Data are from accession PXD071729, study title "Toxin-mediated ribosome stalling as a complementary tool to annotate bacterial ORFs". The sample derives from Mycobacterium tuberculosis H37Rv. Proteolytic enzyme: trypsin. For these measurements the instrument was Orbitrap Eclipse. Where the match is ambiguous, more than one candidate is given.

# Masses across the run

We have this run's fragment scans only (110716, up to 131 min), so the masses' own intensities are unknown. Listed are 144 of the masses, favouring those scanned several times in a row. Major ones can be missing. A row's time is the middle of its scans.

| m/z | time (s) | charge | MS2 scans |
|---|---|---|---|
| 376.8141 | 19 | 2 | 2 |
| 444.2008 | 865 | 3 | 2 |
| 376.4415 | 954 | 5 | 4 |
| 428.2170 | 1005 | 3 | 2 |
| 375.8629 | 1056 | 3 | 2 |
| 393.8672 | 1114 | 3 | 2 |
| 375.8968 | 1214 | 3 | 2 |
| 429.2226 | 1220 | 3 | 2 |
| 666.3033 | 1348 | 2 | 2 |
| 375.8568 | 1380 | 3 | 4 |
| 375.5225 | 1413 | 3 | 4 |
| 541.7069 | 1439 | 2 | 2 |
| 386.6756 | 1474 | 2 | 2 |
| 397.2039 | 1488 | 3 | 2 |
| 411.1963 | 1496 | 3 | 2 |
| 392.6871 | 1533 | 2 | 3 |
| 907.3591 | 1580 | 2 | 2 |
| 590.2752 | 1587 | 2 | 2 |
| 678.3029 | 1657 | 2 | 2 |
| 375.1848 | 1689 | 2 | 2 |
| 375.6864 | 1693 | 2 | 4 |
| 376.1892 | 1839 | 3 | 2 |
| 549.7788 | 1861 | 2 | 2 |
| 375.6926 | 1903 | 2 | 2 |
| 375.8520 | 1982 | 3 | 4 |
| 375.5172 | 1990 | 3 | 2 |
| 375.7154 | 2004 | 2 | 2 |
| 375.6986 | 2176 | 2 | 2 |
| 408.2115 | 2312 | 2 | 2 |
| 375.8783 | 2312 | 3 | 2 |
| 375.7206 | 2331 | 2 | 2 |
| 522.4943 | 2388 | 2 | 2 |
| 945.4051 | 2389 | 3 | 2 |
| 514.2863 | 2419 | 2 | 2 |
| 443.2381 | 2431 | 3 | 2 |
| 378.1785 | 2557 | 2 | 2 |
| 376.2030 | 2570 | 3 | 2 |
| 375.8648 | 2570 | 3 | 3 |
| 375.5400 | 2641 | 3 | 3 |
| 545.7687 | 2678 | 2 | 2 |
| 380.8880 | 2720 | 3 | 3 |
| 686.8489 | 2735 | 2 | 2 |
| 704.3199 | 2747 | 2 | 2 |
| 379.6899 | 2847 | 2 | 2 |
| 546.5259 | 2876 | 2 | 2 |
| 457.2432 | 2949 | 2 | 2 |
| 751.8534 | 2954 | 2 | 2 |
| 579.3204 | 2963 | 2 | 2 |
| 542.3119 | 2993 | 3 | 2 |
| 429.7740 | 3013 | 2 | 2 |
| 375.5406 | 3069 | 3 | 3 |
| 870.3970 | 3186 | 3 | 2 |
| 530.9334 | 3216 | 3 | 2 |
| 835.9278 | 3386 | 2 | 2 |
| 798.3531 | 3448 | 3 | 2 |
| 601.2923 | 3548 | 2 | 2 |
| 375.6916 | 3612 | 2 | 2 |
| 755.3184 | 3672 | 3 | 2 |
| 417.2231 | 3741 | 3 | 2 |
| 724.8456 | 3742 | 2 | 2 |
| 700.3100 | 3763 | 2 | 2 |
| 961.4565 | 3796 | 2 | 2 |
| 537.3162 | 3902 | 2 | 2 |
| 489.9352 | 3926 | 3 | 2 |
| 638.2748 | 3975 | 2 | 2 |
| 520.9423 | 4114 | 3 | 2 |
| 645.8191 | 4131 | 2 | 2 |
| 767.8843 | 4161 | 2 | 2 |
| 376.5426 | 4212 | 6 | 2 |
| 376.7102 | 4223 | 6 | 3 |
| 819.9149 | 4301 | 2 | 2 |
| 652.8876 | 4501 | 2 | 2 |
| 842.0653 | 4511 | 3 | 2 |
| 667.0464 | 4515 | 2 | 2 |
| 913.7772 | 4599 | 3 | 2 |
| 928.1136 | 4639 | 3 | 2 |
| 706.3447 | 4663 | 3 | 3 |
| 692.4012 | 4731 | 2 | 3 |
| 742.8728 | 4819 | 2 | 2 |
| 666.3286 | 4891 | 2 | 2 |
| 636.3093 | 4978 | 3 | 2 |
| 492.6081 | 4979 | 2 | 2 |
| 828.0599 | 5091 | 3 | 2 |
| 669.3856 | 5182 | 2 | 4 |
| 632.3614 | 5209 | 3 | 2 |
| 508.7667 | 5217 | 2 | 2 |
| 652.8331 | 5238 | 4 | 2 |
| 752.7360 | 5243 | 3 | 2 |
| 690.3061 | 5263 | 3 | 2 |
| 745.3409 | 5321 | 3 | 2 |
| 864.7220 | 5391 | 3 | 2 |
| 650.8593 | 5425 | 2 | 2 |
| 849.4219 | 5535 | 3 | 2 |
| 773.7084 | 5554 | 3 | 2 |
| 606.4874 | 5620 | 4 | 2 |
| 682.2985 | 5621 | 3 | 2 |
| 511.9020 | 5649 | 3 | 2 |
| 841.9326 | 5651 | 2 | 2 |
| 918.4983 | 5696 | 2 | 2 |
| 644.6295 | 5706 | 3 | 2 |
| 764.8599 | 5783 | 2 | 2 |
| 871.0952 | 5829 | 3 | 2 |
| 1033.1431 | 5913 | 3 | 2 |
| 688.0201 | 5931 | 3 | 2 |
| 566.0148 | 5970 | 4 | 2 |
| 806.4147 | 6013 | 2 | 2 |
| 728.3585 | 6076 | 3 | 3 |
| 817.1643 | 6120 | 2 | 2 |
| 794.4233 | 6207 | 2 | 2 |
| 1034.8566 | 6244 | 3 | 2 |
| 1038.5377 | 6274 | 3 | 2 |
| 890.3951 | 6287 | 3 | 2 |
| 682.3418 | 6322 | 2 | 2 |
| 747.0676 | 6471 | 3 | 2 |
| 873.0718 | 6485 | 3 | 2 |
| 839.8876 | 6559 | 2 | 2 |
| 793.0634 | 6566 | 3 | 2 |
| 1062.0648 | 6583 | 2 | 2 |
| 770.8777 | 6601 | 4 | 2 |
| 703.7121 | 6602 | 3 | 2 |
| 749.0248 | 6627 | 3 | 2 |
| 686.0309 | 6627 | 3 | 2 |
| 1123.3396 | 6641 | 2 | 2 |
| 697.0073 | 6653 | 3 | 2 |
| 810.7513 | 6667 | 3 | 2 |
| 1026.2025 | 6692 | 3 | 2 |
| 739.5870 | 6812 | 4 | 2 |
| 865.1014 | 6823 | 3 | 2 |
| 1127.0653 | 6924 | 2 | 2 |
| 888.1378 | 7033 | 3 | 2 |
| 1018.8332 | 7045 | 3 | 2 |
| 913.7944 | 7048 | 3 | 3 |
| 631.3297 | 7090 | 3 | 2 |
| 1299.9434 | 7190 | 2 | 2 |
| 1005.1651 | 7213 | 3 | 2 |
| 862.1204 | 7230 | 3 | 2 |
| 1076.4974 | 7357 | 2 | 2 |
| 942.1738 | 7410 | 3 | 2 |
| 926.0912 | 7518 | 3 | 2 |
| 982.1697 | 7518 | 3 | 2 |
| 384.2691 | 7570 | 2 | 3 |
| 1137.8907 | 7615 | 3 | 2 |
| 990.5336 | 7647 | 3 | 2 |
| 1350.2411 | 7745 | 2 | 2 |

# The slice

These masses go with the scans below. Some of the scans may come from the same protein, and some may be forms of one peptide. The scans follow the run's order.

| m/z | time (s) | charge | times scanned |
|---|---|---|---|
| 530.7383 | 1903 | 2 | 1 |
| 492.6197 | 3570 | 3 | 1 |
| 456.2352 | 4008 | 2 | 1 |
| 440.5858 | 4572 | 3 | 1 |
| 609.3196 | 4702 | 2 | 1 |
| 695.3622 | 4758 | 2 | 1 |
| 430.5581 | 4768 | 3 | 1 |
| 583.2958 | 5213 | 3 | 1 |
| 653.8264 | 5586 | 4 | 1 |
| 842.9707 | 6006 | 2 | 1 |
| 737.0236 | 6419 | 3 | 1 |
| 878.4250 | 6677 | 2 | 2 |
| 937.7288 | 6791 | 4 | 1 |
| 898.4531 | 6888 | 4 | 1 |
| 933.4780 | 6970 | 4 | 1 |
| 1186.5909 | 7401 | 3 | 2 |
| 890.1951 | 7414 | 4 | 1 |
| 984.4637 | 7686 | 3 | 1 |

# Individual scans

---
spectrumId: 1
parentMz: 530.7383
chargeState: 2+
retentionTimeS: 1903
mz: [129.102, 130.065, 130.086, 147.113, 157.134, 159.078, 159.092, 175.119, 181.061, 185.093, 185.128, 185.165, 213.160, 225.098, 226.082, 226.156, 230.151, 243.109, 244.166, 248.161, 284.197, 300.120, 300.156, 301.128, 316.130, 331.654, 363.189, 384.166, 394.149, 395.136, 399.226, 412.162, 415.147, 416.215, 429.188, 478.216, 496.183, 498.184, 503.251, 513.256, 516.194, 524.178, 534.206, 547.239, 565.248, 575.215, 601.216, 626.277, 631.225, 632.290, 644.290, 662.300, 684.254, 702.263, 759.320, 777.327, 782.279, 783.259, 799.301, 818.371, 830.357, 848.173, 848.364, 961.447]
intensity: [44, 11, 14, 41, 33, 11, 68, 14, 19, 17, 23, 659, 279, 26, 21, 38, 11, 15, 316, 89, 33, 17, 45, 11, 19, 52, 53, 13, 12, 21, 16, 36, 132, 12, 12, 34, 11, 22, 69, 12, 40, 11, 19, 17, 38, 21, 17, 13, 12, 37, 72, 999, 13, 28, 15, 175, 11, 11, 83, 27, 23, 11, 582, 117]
Peptide call: QNWESGDPK [0.99]
Source protein: ATP synthase subunit alpha (atpA, P9WPU7)
Interpreted peaks: 244.17 (y2), 799.30 (b7-H2O), 503.25 (y5), 159.09 (Imm-W), 129.10 (y1-H2O), 147.11 (y1), 226.16 (y2-H2O), 632.29 (y6), 412.16 (b3-NH3), 818.37 (y7), 225.10 (b2-H2O), 226.08 (b2-NH3), 243.11 (b2), 130.09 (y1-NH3), 429.19 (b3), 416.22 (y4)

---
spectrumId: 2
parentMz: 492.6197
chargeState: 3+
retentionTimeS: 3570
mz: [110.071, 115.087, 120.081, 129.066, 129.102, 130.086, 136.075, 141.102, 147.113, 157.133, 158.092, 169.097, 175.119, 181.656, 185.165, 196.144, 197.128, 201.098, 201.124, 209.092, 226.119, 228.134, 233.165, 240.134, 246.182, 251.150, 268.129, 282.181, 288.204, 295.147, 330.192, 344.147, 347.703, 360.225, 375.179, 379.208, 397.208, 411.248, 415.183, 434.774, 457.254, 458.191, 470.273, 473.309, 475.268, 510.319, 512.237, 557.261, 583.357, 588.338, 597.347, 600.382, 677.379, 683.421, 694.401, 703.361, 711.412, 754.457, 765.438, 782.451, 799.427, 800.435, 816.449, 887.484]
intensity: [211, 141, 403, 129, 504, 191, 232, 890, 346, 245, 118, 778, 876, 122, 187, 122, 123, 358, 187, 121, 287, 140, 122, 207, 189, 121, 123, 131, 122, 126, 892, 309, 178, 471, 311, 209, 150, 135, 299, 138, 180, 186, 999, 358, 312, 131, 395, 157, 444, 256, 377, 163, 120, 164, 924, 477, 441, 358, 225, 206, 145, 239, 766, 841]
Peptide call: RALELQAPSVVHR [0.99]
Source protein: ATP synthase subunit alpha (atpA, P9WPU7)
Interpreted peaks: 470.27 (b4), 694.40 (y6), 175.12 (y1), 583.36 (b5), 711.41 (b6), 597.35 (y5), 754.46 (a7), 765.44 (y7), 110.07 (Imm-H), 782.45 (b7), 347.70 (y6(2+)), 683.42 (a6), 411.25 (y3), 510.32 (y4), 677.38 (y6-NH3), 158.09 (y1-NH3)

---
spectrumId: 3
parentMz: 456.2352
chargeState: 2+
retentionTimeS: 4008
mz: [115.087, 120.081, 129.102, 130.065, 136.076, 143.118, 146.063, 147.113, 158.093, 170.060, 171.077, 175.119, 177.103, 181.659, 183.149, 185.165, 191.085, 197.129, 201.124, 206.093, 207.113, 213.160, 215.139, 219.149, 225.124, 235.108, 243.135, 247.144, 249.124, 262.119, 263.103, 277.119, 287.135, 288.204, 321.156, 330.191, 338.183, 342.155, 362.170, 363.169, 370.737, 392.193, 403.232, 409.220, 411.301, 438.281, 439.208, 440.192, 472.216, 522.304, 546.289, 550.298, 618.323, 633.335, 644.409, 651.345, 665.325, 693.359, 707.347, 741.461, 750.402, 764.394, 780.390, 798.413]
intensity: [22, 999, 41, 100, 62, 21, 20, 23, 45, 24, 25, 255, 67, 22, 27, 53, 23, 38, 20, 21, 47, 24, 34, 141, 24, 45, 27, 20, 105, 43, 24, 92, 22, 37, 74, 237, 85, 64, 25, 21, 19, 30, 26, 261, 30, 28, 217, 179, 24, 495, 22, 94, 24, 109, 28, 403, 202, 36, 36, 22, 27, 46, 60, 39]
Peptide call: FVDFVER [0.99]
Source protein: Glutamate racemase (murI, P9WPW9)
Interpreted peaks: 120.08 (Imm-F), 175.12 (y1), 665.33 (y5), 219.15 (a2), 550.30 (y4), 764.39 (y6), 158.09 (y1-NH3), 403.23 (y3), 362.17 (b3), 287.14 (y2-NH3), 247.14 (b2)
Probably mixed in: GGFELAYR (2+, m/z 456.73): 262.12 (b3), 338.18 (y2), 409.22 (y3), 522.30 (y4), 651.35 (y5), 798.41 (y6)

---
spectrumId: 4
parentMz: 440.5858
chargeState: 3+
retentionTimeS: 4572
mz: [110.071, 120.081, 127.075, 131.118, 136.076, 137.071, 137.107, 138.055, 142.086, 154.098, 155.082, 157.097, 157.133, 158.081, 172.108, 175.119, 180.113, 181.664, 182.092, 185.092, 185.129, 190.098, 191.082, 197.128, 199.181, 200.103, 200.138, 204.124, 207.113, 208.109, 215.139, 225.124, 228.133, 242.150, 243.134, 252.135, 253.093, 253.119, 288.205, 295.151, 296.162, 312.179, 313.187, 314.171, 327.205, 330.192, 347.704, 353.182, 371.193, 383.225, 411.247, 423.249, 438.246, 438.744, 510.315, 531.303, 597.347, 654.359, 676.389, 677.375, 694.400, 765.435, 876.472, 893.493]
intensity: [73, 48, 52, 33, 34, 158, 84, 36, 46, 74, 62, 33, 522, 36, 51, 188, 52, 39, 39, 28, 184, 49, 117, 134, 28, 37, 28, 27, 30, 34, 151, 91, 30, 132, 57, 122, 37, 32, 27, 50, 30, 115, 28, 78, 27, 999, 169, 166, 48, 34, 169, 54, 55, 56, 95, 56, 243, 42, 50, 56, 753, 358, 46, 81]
Compared with scan 2, this peptide measures about 156.10 Da lighter. Shared peaks include scan 2's y1, y3, y4, y5, y6, y6(2+) and y7. Shifted by that mass: scan 2's b4 to 314.17 (b3 here).
Peptide call: ALELQAPSVVHR [0.99]
Source protein: ATP synthase subunit alpha (atpA, P9WPU7)
Interpreted peaks: 694.40 (y6), 157.13 (a2), 765.44 (y7), 597.35 (y5), 175.12 (y1), 185.13 (b2), 347.70 (y6(2+)), 411.25 (y3), 353.18 (int ELQ-H2O), 215.14 (int LE-CO), 242.15 (int LQ), 312.18 (y2), 510.32 (y4), 225.12 (int LE-H2O), 893.49 (y8), 314.17 (b3), 110.07 (Imm-H), 243.13 (int LE), 438.74 (y8-H2O(2+) M+1), 677.38 (y6-NH3), 438.25 (y8-H2O(2+)), 172.11 (int QA-CO), 676.39 (y6-H2O), 295.15 (y2-NH3), 371.19 (int ELQ), 876.47 (y8-NH3), 200.10 (int QA), 383.23 (y7(2+)), 157.10 (int PS-CO), 296.16 (b3-H2O), 185.09 (int PS), 313.19 (int LQA)

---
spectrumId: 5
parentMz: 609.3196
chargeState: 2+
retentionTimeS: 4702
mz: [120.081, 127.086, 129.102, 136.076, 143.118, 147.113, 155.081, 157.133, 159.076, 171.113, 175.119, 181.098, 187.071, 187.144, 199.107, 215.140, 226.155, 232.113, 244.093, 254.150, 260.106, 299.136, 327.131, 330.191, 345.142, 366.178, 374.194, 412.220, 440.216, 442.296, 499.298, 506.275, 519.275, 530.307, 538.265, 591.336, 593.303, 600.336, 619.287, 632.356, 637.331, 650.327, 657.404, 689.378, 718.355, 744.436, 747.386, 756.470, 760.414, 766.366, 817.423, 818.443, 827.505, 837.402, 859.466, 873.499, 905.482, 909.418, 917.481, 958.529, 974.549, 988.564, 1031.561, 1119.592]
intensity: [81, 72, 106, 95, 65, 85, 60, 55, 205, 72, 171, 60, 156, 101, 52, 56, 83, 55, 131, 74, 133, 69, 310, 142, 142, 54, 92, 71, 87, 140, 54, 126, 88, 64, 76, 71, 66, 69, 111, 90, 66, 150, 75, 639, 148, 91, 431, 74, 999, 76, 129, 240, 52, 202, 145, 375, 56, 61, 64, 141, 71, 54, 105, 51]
Peptide call: VC[Carbamidomethyl]VDTILNQR [0.85]
Source protein: ATP synthase subunit alpha (atpA, P9WPU7)
Interpreted peaks: 175.12 (y1), 859.47 (y7), 958.53 (y8), 260.11 (b2), 744.44 (y6), 530.31 (y4), 232.11 (a2)

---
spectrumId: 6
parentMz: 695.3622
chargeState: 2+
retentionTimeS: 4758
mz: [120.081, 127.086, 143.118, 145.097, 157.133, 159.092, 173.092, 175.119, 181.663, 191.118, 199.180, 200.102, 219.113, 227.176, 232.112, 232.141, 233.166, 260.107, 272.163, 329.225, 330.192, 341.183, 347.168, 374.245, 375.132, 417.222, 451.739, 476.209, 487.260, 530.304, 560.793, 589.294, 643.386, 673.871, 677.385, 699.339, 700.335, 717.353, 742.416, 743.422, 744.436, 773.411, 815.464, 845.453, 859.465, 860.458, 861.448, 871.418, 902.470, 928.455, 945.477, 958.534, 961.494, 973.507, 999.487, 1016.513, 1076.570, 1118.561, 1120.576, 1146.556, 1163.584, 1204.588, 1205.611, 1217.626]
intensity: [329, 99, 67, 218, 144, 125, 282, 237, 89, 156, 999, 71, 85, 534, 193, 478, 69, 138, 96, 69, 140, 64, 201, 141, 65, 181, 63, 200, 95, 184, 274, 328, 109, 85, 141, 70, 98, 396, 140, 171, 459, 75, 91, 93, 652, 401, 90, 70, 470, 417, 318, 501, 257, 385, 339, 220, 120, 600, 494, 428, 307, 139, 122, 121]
Relative to scan 5, this peptide measures about 172.09 Da heavier. Shared peaks include that scan's y1, y4, y6, y7 and y8.
Peptide call: TAVC[Carbamidomethyl]VDTILNQR [0.99]
Source protein: ATP synthase subunit alpha (atpA, P9WPU7)
Interpreted peaks: 859.47 (y7), 1118.56 (y9), 958.53 (y8), 744.44 (y6), 973.51 (b9), 173.09 (b2), 175.12 (y1), 145.10 (a2), 530.30 (y4), 417.22 (y3), 1217.63 (y10), 643.39 (y5), 272.16 (b3), 375.13 (int C[Carbamidomethyl]VD)

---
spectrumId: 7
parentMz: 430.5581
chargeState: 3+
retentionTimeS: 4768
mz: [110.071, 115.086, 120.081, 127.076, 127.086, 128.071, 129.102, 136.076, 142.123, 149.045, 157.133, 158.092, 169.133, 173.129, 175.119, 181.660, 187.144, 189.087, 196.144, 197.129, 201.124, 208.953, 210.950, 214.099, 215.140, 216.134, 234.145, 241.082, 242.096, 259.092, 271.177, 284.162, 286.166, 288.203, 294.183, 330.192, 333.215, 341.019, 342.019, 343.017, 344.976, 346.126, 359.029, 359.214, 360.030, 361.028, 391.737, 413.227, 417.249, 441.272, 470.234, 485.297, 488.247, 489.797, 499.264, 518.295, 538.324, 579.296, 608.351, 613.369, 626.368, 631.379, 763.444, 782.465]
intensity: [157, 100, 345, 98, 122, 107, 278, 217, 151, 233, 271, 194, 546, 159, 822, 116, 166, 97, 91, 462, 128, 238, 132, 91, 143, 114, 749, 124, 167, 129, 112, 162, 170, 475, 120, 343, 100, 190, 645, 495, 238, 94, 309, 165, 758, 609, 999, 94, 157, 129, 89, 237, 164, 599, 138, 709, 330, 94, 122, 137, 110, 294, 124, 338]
Peptide call: ASEEEILTEIR [0.99]
Source protein: ATP synthase subunit alpha (atpA, P9WPU7)
Interpreted peaks: 175.12 (y1), 518.30 (y4), 288.20 (y2), 631.38 (y5), 158.09 (y1-NH3), 417.25 (y3), 613.37 (y5-H2O), 271.18 (y2-NH3)

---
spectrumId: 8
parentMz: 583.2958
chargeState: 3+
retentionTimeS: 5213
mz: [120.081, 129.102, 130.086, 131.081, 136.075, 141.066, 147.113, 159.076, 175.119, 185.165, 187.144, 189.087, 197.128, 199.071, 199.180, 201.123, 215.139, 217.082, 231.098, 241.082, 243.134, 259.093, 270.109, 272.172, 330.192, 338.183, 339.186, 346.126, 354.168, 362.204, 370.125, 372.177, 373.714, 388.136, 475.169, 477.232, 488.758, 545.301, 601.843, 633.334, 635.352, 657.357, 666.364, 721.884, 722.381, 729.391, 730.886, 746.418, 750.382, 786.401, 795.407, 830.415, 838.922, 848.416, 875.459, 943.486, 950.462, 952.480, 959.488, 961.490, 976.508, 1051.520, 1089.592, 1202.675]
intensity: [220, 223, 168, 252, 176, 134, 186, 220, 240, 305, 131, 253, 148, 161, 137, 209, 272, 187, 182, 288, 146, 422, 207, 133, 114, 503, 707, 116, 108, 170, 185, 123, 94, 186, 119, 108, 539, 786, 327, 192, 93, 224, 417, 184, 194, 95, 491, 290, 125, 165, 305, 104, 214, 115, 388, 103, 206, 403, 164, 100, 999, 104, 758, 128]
Compared with scan 7, the neutral mass is about 458.21 Da heavier. Moved by the same mass: scan 7's y1 to 633.33 (y5 here), y2 to 746.42 (y6 here), y3 to 875.46 (y7 here), y4 to 976.51 (y8 here), y5 to 1089.59 (y9 here).
Peptide call: ASEEEILTEIRDSQK [0.99]
Source protein: ATP synthase subunit alpha (atpA, P9WPU7)
Interpreted peaks: 976.51 (y8), 545.30 (y9(2+)), 1089.59 (y9), 488.76 (y8(2+)), 730.89 (y12(2+)), 259.09 (int EE), 666.36 (y11(2+)), 875.46 (y7), 601.84 (y10(2+)), 795.41 (y13(2+)), 746.42 (y6), 241.08 (int EE-H2O), 215.14 (int LT), 189.09 (int SE-CO), 131.08 (a2), 657.36 (y11-H2O(2+)), 129.10 (y1-H2O), 159.08 (b2), 838.92 (y14(2+)), 270.11 (b3-H2O), 722.38 (y12-H2O(2+) M+1), 633.33 (y5), 217.08 (int SE), 147.11 (y1), 388.14 (int EEE), 370.13 (int EEE-H2O), 721.88 (y12-H2O(2+)), 231.10 (int TE), 362.20 (y3), 130.09 (y1-NH3), 786.40 (y13-H2O(2+)), 959.49 (y8-NH3), 199.07 (int SE-H2O), 197.13 (int LT-H2O), 243.13 (int EI), 141.07 (b2-H2O), 187.14 (int LT-CO), 1202.68 (y10), 372.18 (int EEI), 475.17 (int SEEE), 346.13 (int SEE), 477.23 (y4), 354.17 (int EEI-H2O), 830.42 (y14-NH3(2+)), 729.39 (y6-NH3), 373.71 (y6(2+))

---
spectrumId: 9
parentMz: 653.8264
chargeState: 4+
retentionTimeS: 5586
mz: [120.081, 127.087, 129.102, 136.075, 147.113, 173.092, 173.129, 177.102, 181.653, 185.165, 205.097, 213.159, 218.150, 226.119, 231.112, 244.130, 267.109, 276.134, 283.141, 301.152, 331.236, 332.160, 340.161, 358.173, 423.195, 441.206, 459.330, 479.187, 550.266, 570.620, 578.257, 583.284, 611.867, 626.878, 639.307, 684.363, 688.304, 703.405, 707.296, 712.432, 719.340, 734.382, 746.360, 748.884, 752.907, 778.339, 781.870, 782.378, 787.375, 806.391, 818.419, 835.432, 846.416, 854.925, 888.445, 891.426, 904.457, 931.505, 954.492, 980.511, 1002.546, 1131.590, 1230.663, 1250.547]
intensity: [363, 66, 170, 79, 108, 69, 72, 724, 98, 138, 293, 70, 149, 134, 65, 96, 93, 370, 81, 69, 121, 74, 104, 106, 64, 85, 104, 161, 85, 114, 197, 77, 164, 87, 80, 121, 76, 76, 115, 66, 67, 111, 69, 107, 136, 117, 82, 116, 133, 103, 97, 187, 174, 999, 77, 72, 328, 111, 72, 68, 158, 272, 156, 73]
Peptide call: GFAATGGGSVVPDEHVEALDEDKLAK [0.99]
Source protein: ATP synthase subunit alpha (atpA, P9WPU7)
Interpreted peaks: 854.93 (y15(2+)), 177.10 (a2), 276.13 (b3), 120.08 (Imm-F), 904.46 (b11), 205.10 (b2), 1131.59 (y10), 578.26 (int PDEHV), 846.42 (y15-NH3(2+)), 129.10 (y1-H2O), 479.19 (int PDEH), 1002.55 (y9), 1230.66 (y11), 218.15 (y2), 787.38 (b10-H2O), 331.24 (y3), 684.36 (y12(2+)), 707.30 (int PDEHVE), 931.51 (y8), 147.11 (y1), 748.88 (y13(2+)), 459.33 (y4), 806.39 (y14(2+)), 818.42 (y7), 244.13 (int DK), 267.11 (int EH), 688.30 (b9-H2O), 703.41 (y6), 173.09 (int AT), 301.15 (int AATG)

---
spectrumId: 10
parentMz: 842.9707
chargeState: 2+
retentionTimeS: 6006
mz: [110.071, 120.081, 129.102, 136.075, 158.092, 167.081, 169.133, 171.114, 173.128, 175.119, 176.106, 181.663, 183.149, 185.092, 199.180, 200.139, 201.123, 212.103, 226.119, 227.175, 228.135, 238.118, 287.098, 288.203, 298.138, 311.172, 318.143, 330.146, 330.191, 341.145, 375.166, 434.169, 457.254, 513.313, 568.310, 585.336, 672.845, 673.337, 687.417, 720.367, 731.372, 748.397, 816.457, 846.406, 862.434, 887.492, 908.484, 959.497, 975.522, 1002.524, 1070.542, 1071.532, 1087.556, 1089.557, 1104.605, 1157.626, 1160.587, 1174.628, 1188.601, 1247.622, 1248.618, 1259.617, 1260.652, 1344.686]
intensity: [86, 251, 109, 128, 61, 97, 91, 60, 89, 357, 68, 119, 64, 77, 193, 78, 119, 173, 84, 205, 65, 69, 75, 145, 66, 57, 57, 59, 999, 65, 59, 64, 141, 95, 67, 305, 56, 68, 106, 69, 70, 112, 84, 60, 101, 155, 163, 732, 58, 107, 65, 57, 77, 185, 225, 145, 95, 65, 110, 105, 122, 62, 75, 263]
Peptide call: LLLPSASDAESALLQR selected as M+1 [0.90]
Source protein: DNA polymerase III subunit gamma/tau (dnaX, P9WNT9)
Interpreted peaks: 175.12 (y1), 1344.69 (y13), 227.18 (b2), 199.18 (a2), 1089.56 (y10), 887.49 (y8), 1248.62 (y12 M+1), 1002.52 (y9), 687.42 (y6), 1247.62 (y12), 1160.59 (y11), 816.46 (y7), 720.37 (y14-H2O(2+)), 158.09 (y1-NH3), 1071.53 (y10-H2O), 672.85 (y13(2+))

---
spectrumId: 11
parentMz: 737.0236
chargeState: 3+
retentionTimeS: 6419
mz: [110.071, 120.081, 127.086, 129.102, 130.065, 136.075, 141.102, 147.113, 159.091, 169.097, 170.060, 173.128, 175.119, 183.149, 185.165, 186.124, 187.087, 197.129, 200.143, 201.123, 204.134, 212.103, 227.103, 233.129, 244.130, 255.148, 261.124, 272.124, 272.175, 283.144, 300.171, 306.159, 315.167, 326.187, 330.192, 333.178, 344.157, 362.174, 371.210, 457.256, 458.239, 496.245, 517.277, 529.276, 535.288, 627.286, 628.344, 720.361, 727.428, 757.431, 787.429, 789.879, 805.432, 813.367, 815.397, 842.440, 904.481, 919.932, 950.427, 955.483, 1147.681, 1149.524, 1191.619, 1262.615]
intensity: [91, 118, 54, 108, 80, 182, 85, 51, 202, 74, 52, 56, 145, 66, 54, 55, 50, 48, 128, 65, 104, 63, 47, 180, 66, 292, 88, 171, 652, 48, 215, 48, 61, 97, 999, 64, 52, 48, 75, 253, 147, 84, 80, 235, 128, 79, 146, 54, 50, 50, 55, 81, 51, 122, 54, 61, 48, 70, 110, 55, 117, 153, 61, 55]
Peptide call: WLAPYTGSAIAQHWMYEGK [0.99]
Source protein: ATP synthase subunit alpha (atpA, P9WPU7)
Interpreted peaks: 272.18 (a2), 300.17 (b2), 159.09 (Imm-W), 136.08 (Imm-Y), 1149.52 (y9), 813.37 (y6), 950.43 (y7), 129.10 (y1-H2O), 204.13 (y2), 110.07 (Imm-H), 496.25 (y4), 789.88 (y14(2+)), 627.29 (y5), 371.21 (b3), 919.93 (y16(2+)), 333.18 (y3), 315.17 (y3-H2O), 1262.62 (y10), 186.12 (y2-H2O), 147.11 (y1), 362.17 (int PYT)

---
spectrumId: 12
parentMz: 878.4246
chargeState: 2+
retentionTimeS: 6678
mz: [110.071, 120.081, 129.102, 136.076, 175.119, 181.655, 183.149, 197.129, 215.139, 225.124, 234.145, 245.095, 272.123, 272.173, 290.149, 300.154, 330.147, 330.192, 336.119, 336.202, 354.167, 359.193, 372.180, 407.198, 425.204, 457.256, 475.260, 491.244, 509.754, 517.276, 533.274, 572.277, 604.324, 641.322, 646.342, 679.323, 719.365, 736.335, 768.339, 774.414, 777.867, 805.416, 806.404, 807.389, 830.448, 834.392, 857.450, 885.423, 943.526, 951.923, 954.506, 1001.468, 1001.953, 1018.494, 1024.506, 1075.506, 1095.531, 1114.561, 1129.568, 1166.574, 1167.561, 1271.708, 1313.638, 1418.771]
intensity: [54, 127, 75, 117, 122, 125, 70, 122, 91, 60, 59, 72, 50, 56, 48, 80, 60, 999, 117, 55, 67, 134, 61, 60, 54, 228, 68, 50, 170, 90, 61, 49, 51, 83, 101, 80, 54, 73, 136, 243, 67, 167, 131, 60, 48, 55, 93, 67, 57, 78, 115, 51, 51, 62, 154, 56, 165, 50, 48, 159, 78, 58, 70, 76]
Peptide call: ELEAFAAFASDLDAASK [0.99]
Source protein: ATP synthase subunit alpha (atpA, P9WPU7)
Interpreted peaks: 1095.53 (y11), 1166.57 (y12), 1024.51 (y10), 359.19 (y4-NH3), 806.40 (y8), 120.08 (Imm-F), 215.14 (a2), 300.15 (int LDA), 129.10 (y1-H2O), 1313.64 (y13), 354.17 (b3-H2O), 372.18 (b3), 225.12 (b2-H2O), 234.15 (y2), 425.20 (b4-H2O), 719.37 (y7), 604.32 (y6), 491.24 (y5), 572.28 (b5-H2O), 290.15 (int AFA)

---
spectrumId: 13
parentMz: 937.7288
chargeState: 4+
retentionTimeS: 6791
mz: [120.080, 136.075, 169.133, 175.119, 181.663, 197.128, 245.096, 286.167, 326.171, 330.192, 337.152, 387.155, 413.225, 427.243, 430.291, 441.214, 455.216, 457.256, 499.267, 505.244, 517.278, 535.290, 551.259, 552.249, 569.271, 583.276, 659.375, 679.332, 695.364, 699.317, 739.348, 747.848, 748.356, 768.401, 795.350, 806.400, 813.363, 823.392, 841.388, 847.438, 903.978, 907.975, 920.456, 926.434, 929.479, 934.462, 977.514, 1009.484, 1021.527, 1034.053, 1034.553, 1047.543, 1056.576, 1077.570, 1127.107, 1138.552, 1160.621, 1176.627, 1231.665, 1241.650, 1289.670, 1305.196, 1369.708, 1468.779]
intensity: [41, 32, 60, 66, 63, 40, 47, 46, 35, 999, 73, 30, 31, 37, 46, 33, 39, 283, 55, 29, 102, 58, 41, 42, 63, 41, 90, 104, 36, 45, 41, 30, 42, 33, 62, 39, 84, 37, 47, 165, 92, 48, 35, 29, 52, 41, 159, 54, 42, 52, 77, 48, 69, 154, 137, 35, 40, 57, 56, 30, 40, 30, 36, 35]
Peptide call: QPQSQPM[Oxidation]PVEEQVVSIFLGTGGHLDSVPVEDVRR selected as M+1 [0.90]
Source protein: ATP synthase subunit alpha (atpA, P9WPU7)
Interpreted peaks: 847.44 (y16(2+)), 977.51 (y18(2+)), 1077.57 (y20(2+)), 1127.11 (y21(2+)), 903.98 (y17(2+)), 813.36 (b7), 1034.55 (y19(2+) M+1), 337.15 (b3-NH3), 1056.58 (y9), 175.12 (y1), 569.27 (b5), 795.35 (b7-H2O), 1176.63 (y22(2+)), 1231.67 (y23-H2O(2+)), 1009.48 (b9), 1034.05 (y19(2+)), 430.29 (y3), 552.25 (b5-NH3), 120.08 (Imm-F), 551.26 (b5-H2O), 583.28 (int PVEEQ), 455.22 (int PVEE), 1369.71 (y25(2+)), 326.17 (int PVE), 768.40 (y14(2+)), 441.21 (b4), 1305.20 (y24(2+)), 387.16 (int EEQ)

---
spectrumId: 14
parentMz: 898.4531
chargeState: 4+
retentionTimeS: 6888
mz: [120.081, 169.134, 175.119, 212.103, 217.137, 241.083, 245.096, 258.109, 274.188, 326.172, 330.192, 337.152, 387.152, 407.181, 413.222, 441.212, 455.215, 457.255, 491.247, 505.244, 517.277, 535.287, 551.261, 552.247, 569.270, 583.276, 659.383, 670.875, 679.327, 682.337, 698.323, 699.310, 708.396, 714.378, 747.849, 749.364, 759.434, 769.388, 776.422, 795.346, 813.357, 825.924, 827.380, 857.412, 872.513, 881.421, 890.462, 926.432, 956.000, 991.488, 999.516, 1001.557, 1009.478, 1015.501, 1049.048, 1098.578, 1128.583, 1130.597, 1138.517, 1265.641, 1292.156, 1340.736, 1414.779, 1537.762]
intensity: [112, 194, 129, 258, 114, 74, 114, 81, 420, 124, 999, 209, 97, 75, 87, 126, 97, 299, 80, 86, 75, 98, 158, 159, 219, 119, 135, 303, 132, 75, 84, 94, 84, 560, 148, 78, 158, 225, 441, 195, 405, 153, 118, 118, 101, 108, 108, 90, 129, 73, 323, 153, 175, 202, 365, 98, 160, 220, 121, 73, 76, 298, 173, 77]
Peptide call: QPQSQPM[Oxidation]PVEEQVVSIFLGTGGHLDSVPVEDVR [0.98]
Source protein: ATP synthase subunit alpha (atpA, P9WPU7)
Interpreted peaks: 714.38 (y6), 274.19 (y2), 813.36 (b7), 1049.05 (y20(2+)), 999.52 (y19(2+)), 769.39 (y15(2+)), 569.27 (b5), 337.15 (b3-NH3), 1015.50 (y9), 795.35 (b7-H2O), 1009.48 (b9), 1128.58 (y10), 552.25 (b5-NH3), 551.26 (b5-H2O), 825.92 (y16(2+)), 956.00 (y18(2+)), 175.12 (y1), 441.21 (b4), 326.17 (int PVE), 1138.52 (b10), 583.28 (int PVEEQ), 245.10 (int PM[Oxidation]), 120.08 (Imm-F), 890.46 (y17-H2O(2+)), 1098.58 (y21(2+)), 455.22 (int PVEE), 387.15 (int EEQ), 258.11 (int EQ), 1537.76 (y15), 682.34 (int PVEEQV), 1265.64 (y11)

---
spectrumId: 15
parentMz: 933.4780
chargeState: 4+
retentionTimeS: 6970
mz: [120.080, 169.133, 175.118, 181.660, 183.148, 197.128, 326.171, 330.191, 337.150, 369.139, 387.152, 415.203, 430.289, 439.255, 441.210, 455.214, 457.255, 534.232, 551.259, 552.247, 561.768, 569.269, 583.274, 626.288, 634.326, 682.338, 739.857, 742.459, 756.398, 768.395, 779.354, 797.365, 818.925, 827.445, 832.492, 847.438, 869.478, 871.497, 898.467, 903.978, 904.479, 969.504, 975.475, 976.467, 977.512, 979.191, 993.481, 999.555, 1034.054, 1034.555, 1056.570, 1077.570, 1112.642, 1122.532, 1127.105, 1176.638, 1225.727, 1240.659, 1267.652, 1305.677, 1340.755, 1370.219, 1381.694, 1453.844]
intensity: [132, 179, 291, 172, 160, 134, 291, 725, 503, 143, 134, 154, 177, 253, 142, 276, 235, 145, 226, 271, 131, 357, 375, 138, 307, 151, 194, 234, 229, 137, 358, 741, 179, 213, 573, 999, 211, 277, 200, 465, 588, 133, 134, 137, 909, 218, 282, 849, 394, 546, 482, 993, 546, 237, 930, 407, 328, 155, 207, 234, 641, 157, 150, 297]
Relative to scan 14, this peptide measures about 140.10 Da heavier. Recurring here: scan 14's b4, b5 and y1.
Peptide call: QPQSQPMPVEEQVVSIFLGTGGHLDSVPVEDVRR [0.98]
Source protein: ATP synthase subunit alpha (atpA, P9WPU7)
Interpreted peaks: 847.44 (y16(2+)), 1077.57 (y20(2+)), 1127.11 (y21(2+)), 977.51 (y18(2+)), 797.37 (b7), 904.48 (y17(2+) M+1), 1034.56 (y19(2+) M+1), 337.15 (b3-NH3), 1056.57 (y9), 903.98 (y17(2+)), 1176.64 (y22(2+)), 1034.05 (y19(2+)), 583.27 (int PVEEQ), 779.35 (b7-H2O), 569.27 (b5), 326.17 (int PVE), 175.12 (y1), 993.48 (b9), 455.21 (int PVEE), 552.25 (b5-NH3), 1122.53 (b10), 756.40 (y6-NH3), 551.26 (b5-H2O), 827.45 (y23(3+)), 1267.65 (y11-NH3), 818.93 (y15(2+)), 169.13 (int PV-CO), 430.29 (y3), 1240.66 (y23(2+)), 682.34 (int PVEEQV), 1381.69 (b26(2+)), 369.14 (int EEQ-H2O), 441.21 (b4), 976.47 (b9-NH3), 768.40 (y14(2+)), 387.15 (int EEQ), 197.13 (int PV), 975.48 (b9-H2O), 120.08 (Imm-F)

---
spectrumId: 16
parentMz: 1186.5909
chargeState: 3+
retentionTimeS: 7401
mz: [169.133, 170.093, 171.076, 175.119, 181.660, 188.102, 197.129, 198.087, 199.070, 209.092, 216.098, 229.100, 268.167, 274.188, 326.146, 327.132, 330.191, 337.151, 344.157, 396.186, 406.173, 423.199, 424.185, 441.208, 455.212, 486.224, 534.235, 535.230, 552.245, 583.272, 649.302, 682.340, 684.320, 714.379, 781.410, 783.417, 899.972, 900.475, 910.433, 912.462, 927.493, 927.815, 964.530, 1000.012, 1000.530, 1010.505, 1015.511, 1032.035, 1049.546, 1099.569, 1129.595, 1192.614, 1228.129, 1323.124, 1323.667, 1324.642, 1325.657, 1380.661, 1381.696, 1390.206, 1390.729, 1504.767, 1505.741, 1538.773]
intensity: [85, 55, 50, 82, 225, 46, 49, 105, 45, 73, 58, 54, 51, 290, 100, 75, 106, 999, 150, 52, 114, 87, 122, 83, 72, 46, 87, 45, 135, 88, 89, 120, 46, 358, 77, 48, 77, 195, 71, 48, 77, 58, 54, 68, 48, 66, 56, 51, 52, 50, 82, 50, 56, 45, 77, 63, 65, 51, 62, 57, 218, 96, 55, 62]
Against scan 14, the neutral mass is about 33.03 Da lighter. The peaks in common include that scan's y1, y2, y6 and y9.
Peptide call: [Gln->pyro-Glu]-QPQSQPMPVEEQVVSIFLGTGGHLDSVPVEDVR [0.90]
Source protein: ATP synthase subunit alpha (atpA, P9WPU7)
Interpreted peaks: 337.15 (b3), 714.38 (y6), 274.19 (y2), 900.48 (y8), 344.16 (int QSQ), 552.25 (b5), 424.19 (b4), 682.34 (int PVEEQV), 406.17 (b4-H2O), 198.09 (int QS-H2O), 326.15 (int QSQ-H2O), 649.30 (b6), 583.27 (int PVEEQ), 423.20 (int GHLD), 534.24 (b5-H2O), 169.13 (int PV-CO), 441.21 (int PQSQ), 175.12 (y1), 209.09 (b2), 455.21 (int PVEE), 216.10 (int QS), 1015.51 (y9), 229.10 (int PM), 396.19 (a4), 197.13 (int PV), 188.10 (int QS-CO)

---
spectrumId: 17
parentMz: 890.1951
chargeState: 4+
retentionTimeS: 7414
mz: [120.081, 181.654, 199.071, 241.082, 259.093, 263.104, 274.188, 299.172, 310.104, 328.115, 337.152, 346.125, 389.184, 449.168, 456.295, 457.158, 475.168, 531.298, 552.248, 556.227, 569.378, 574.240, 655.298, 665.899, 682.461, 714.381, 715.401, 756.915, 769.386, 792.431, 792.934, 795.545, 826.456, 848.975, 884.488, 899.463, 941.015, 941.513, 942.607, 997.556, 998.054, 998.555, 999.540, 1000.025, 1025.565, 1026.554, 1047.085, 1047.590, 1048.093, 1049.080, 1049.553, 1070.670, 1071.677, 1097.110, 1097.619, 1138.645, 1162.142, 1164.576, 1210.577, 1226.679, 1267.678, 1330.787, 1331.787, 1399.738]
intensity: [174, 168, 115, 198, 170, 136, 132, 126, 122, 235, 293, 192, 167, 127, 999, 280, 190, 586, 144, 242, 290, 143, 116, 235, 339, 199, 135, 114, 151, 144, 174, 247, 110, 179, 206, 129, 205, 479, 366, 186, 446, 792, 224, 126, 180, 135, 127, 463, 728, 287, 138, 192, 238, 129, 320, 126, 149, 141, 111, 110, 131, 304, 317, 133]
Same neutral mass as scan 16, at another charge and at about the same time. Recurring here: that scan's b3, b5, y2 and y6.
Peptide call: [Gln->pyro-Glu]-QPQSQPMPVEEQVVSIFLGTGGHLDSVPVEDVR [0.60]
Source protein: ATP synthase subunit alpha (atpA, P9WPU7), if the peptide is right
Interpreted peaks: 337.15 (b3), 714.38 (y6), 120.08 (Imm-F), 769.39 (y15(2+)), 552.25 (b5), 274.19 (y2), 899.46 (y17(2+))
Probably mixed in: ADFDPYQFLLIPLAR (2+, m/z 889.98): 449.17 (b4), 456.30 (y4), 569.38 (y5), 682.46 (y6), 795.55 (y7), 1070.67 (y9), 1210.58 (b10), 1330.79 (y11)

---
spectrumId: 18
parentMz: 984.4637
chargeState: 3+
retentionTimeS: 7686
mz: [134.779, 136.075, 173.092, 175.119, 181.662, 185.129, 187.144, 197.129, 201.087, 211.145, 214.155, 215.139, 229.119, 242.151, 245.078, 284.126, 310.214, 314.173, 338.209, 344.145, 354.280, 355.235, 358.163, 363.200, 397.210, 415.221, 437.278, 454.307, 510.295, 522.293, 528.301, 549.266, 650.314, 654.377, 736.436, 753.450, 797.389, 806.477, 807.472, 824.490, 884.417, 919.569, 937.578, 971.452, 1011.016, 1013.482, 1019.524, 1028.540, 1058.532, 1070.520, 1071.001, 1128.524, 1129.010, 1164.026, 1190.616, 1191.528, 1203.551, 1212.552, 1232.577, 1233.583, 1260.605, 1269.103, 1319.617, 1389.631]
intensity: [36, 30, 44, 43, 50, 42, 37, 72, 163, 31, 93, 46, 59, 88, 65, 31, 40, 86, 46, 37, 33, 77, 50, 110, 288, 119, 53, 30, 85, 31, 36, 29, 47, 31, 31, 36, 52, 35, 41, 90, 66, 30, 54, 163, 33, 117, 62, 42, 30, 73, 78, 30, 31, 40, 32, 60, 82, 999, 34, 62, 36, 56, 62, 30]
Peptide call: AELTIPADDIQSAIEEYVSSFTADTSR plus a sodium ion in place of a proton (+21.982 Da), site not determined [0.90]
Source protein: ATP synthase subunit alpha (atpA, P9WPU7)
Interpreted peaks: 1212.55 (y22(2+)), 397.21 (b4-H2O), 201.09 (b2), 971.45 (y9), 415.22 (b4), 1013.48 (y18(2+)), 363.20 (y3), 214.16 (int IQ-CO), 242.15 (int IQ), 314.17 (b3), 510.30 (b5-H2O), 1203.55 (y22-H2O(2+)), 1071.00 (y19(2+)), 1070.52 (y10), 197.13 (int LT-H2O), 884.42 (y8), 1319.62 (y24(2+)), 1233.58 (y11), 229.12 (int DI), 1269.10 (y23(2+)), 797.39 (y7), 650.31 (y6), 215.14 (int LT), 173.09 (a2), 175.12 (y1), 185.13 (int AI), 1164.03 (y21(2+)), 187.14 (int LT-CO), 344.15 (int DDI), 528.30 (b5), 211.15 (int IP), 284.13 (int PAD), 136.08 (Imm-Y), 549.27 (y5)

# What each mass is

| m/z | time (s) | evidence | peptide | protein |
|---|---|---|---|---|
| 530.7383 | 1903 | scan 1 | QNWESGDPK | atpA |
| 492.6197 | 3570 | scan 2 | RALELQAPSVVHR | atpA |
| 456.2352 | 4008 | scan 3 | FVDFVER | murI |
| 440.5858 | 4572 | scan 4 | ALELQAPSVVHR | atpA |
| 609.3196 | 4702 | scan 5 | VC[Carbamidomethyl]VDTILNQR | atpA |
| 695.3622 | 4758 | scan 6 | TAVC[Carbamidomethyl]VDTILNQR | atpA |
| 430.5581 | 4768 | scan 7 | ASEEEILTEIR | atpA |
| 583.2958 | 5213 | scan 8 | ASEEEILTEIRDSQK | atpA |
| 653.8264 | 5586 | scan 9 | GFAATGGGSVVPDEHVEALDEDKLAK | atpA |
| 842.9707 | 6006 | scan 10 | LLLPSASDAESALLQR selected as M+1 | dnaX |
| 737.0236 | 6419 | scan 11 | WLAPYTGSAIAQHWMYEGK | atpA |
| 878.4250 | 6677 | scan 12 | ELEAFAAFASDLDAASK | atpA |
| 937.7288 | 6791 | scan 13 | QPQSQPM[Oxidation]PVEEQVVSIFLGTGGHLDSVPVEDVRR selected as M+1 | atpA |
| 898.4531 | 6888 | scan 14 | QPQSQPM[Oxidation]PVEEQVVSIFLGTGGHLDSVPVEDVR | atpA |
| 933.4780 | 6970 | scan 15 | QPQSQPMPVEEQVVSIFLGTGGHLDSVPVEDVRR | atpA |
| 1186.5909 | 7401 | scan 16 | [Gln->pyro-Glu]-QPQSQPMPVEEQVVSIFLGTGGHLDSVPVEDVR | atpA |
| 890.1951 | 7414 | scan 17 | [Gln->pyro-Glu]-QPQSQPMPVEEQVVSIFLGTGGHLDSVPVEDVR (uncertain) | atpA, if the peptide is right |
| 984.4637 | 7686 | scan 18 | AELTIPADDIQSAIEEYVSSFTADTSR with a sodium ion in place of a proton (+21.982 Da); the site is not settled | atpA |

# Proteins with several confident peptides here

- Scans 1, 2, 4, 5, 6, 7, 8, 9, 11, 12, 13, 14, 15, 16 and 18: 13 peptides of ATP synthase subunit alpha (atpA, P9WPU7). These scans cover residues 2-28, 130-142, 179-199, 247-265, 402-418, 433-466, 477-491 and 510-535 of its 549 residues. Scan 17 may belong here too.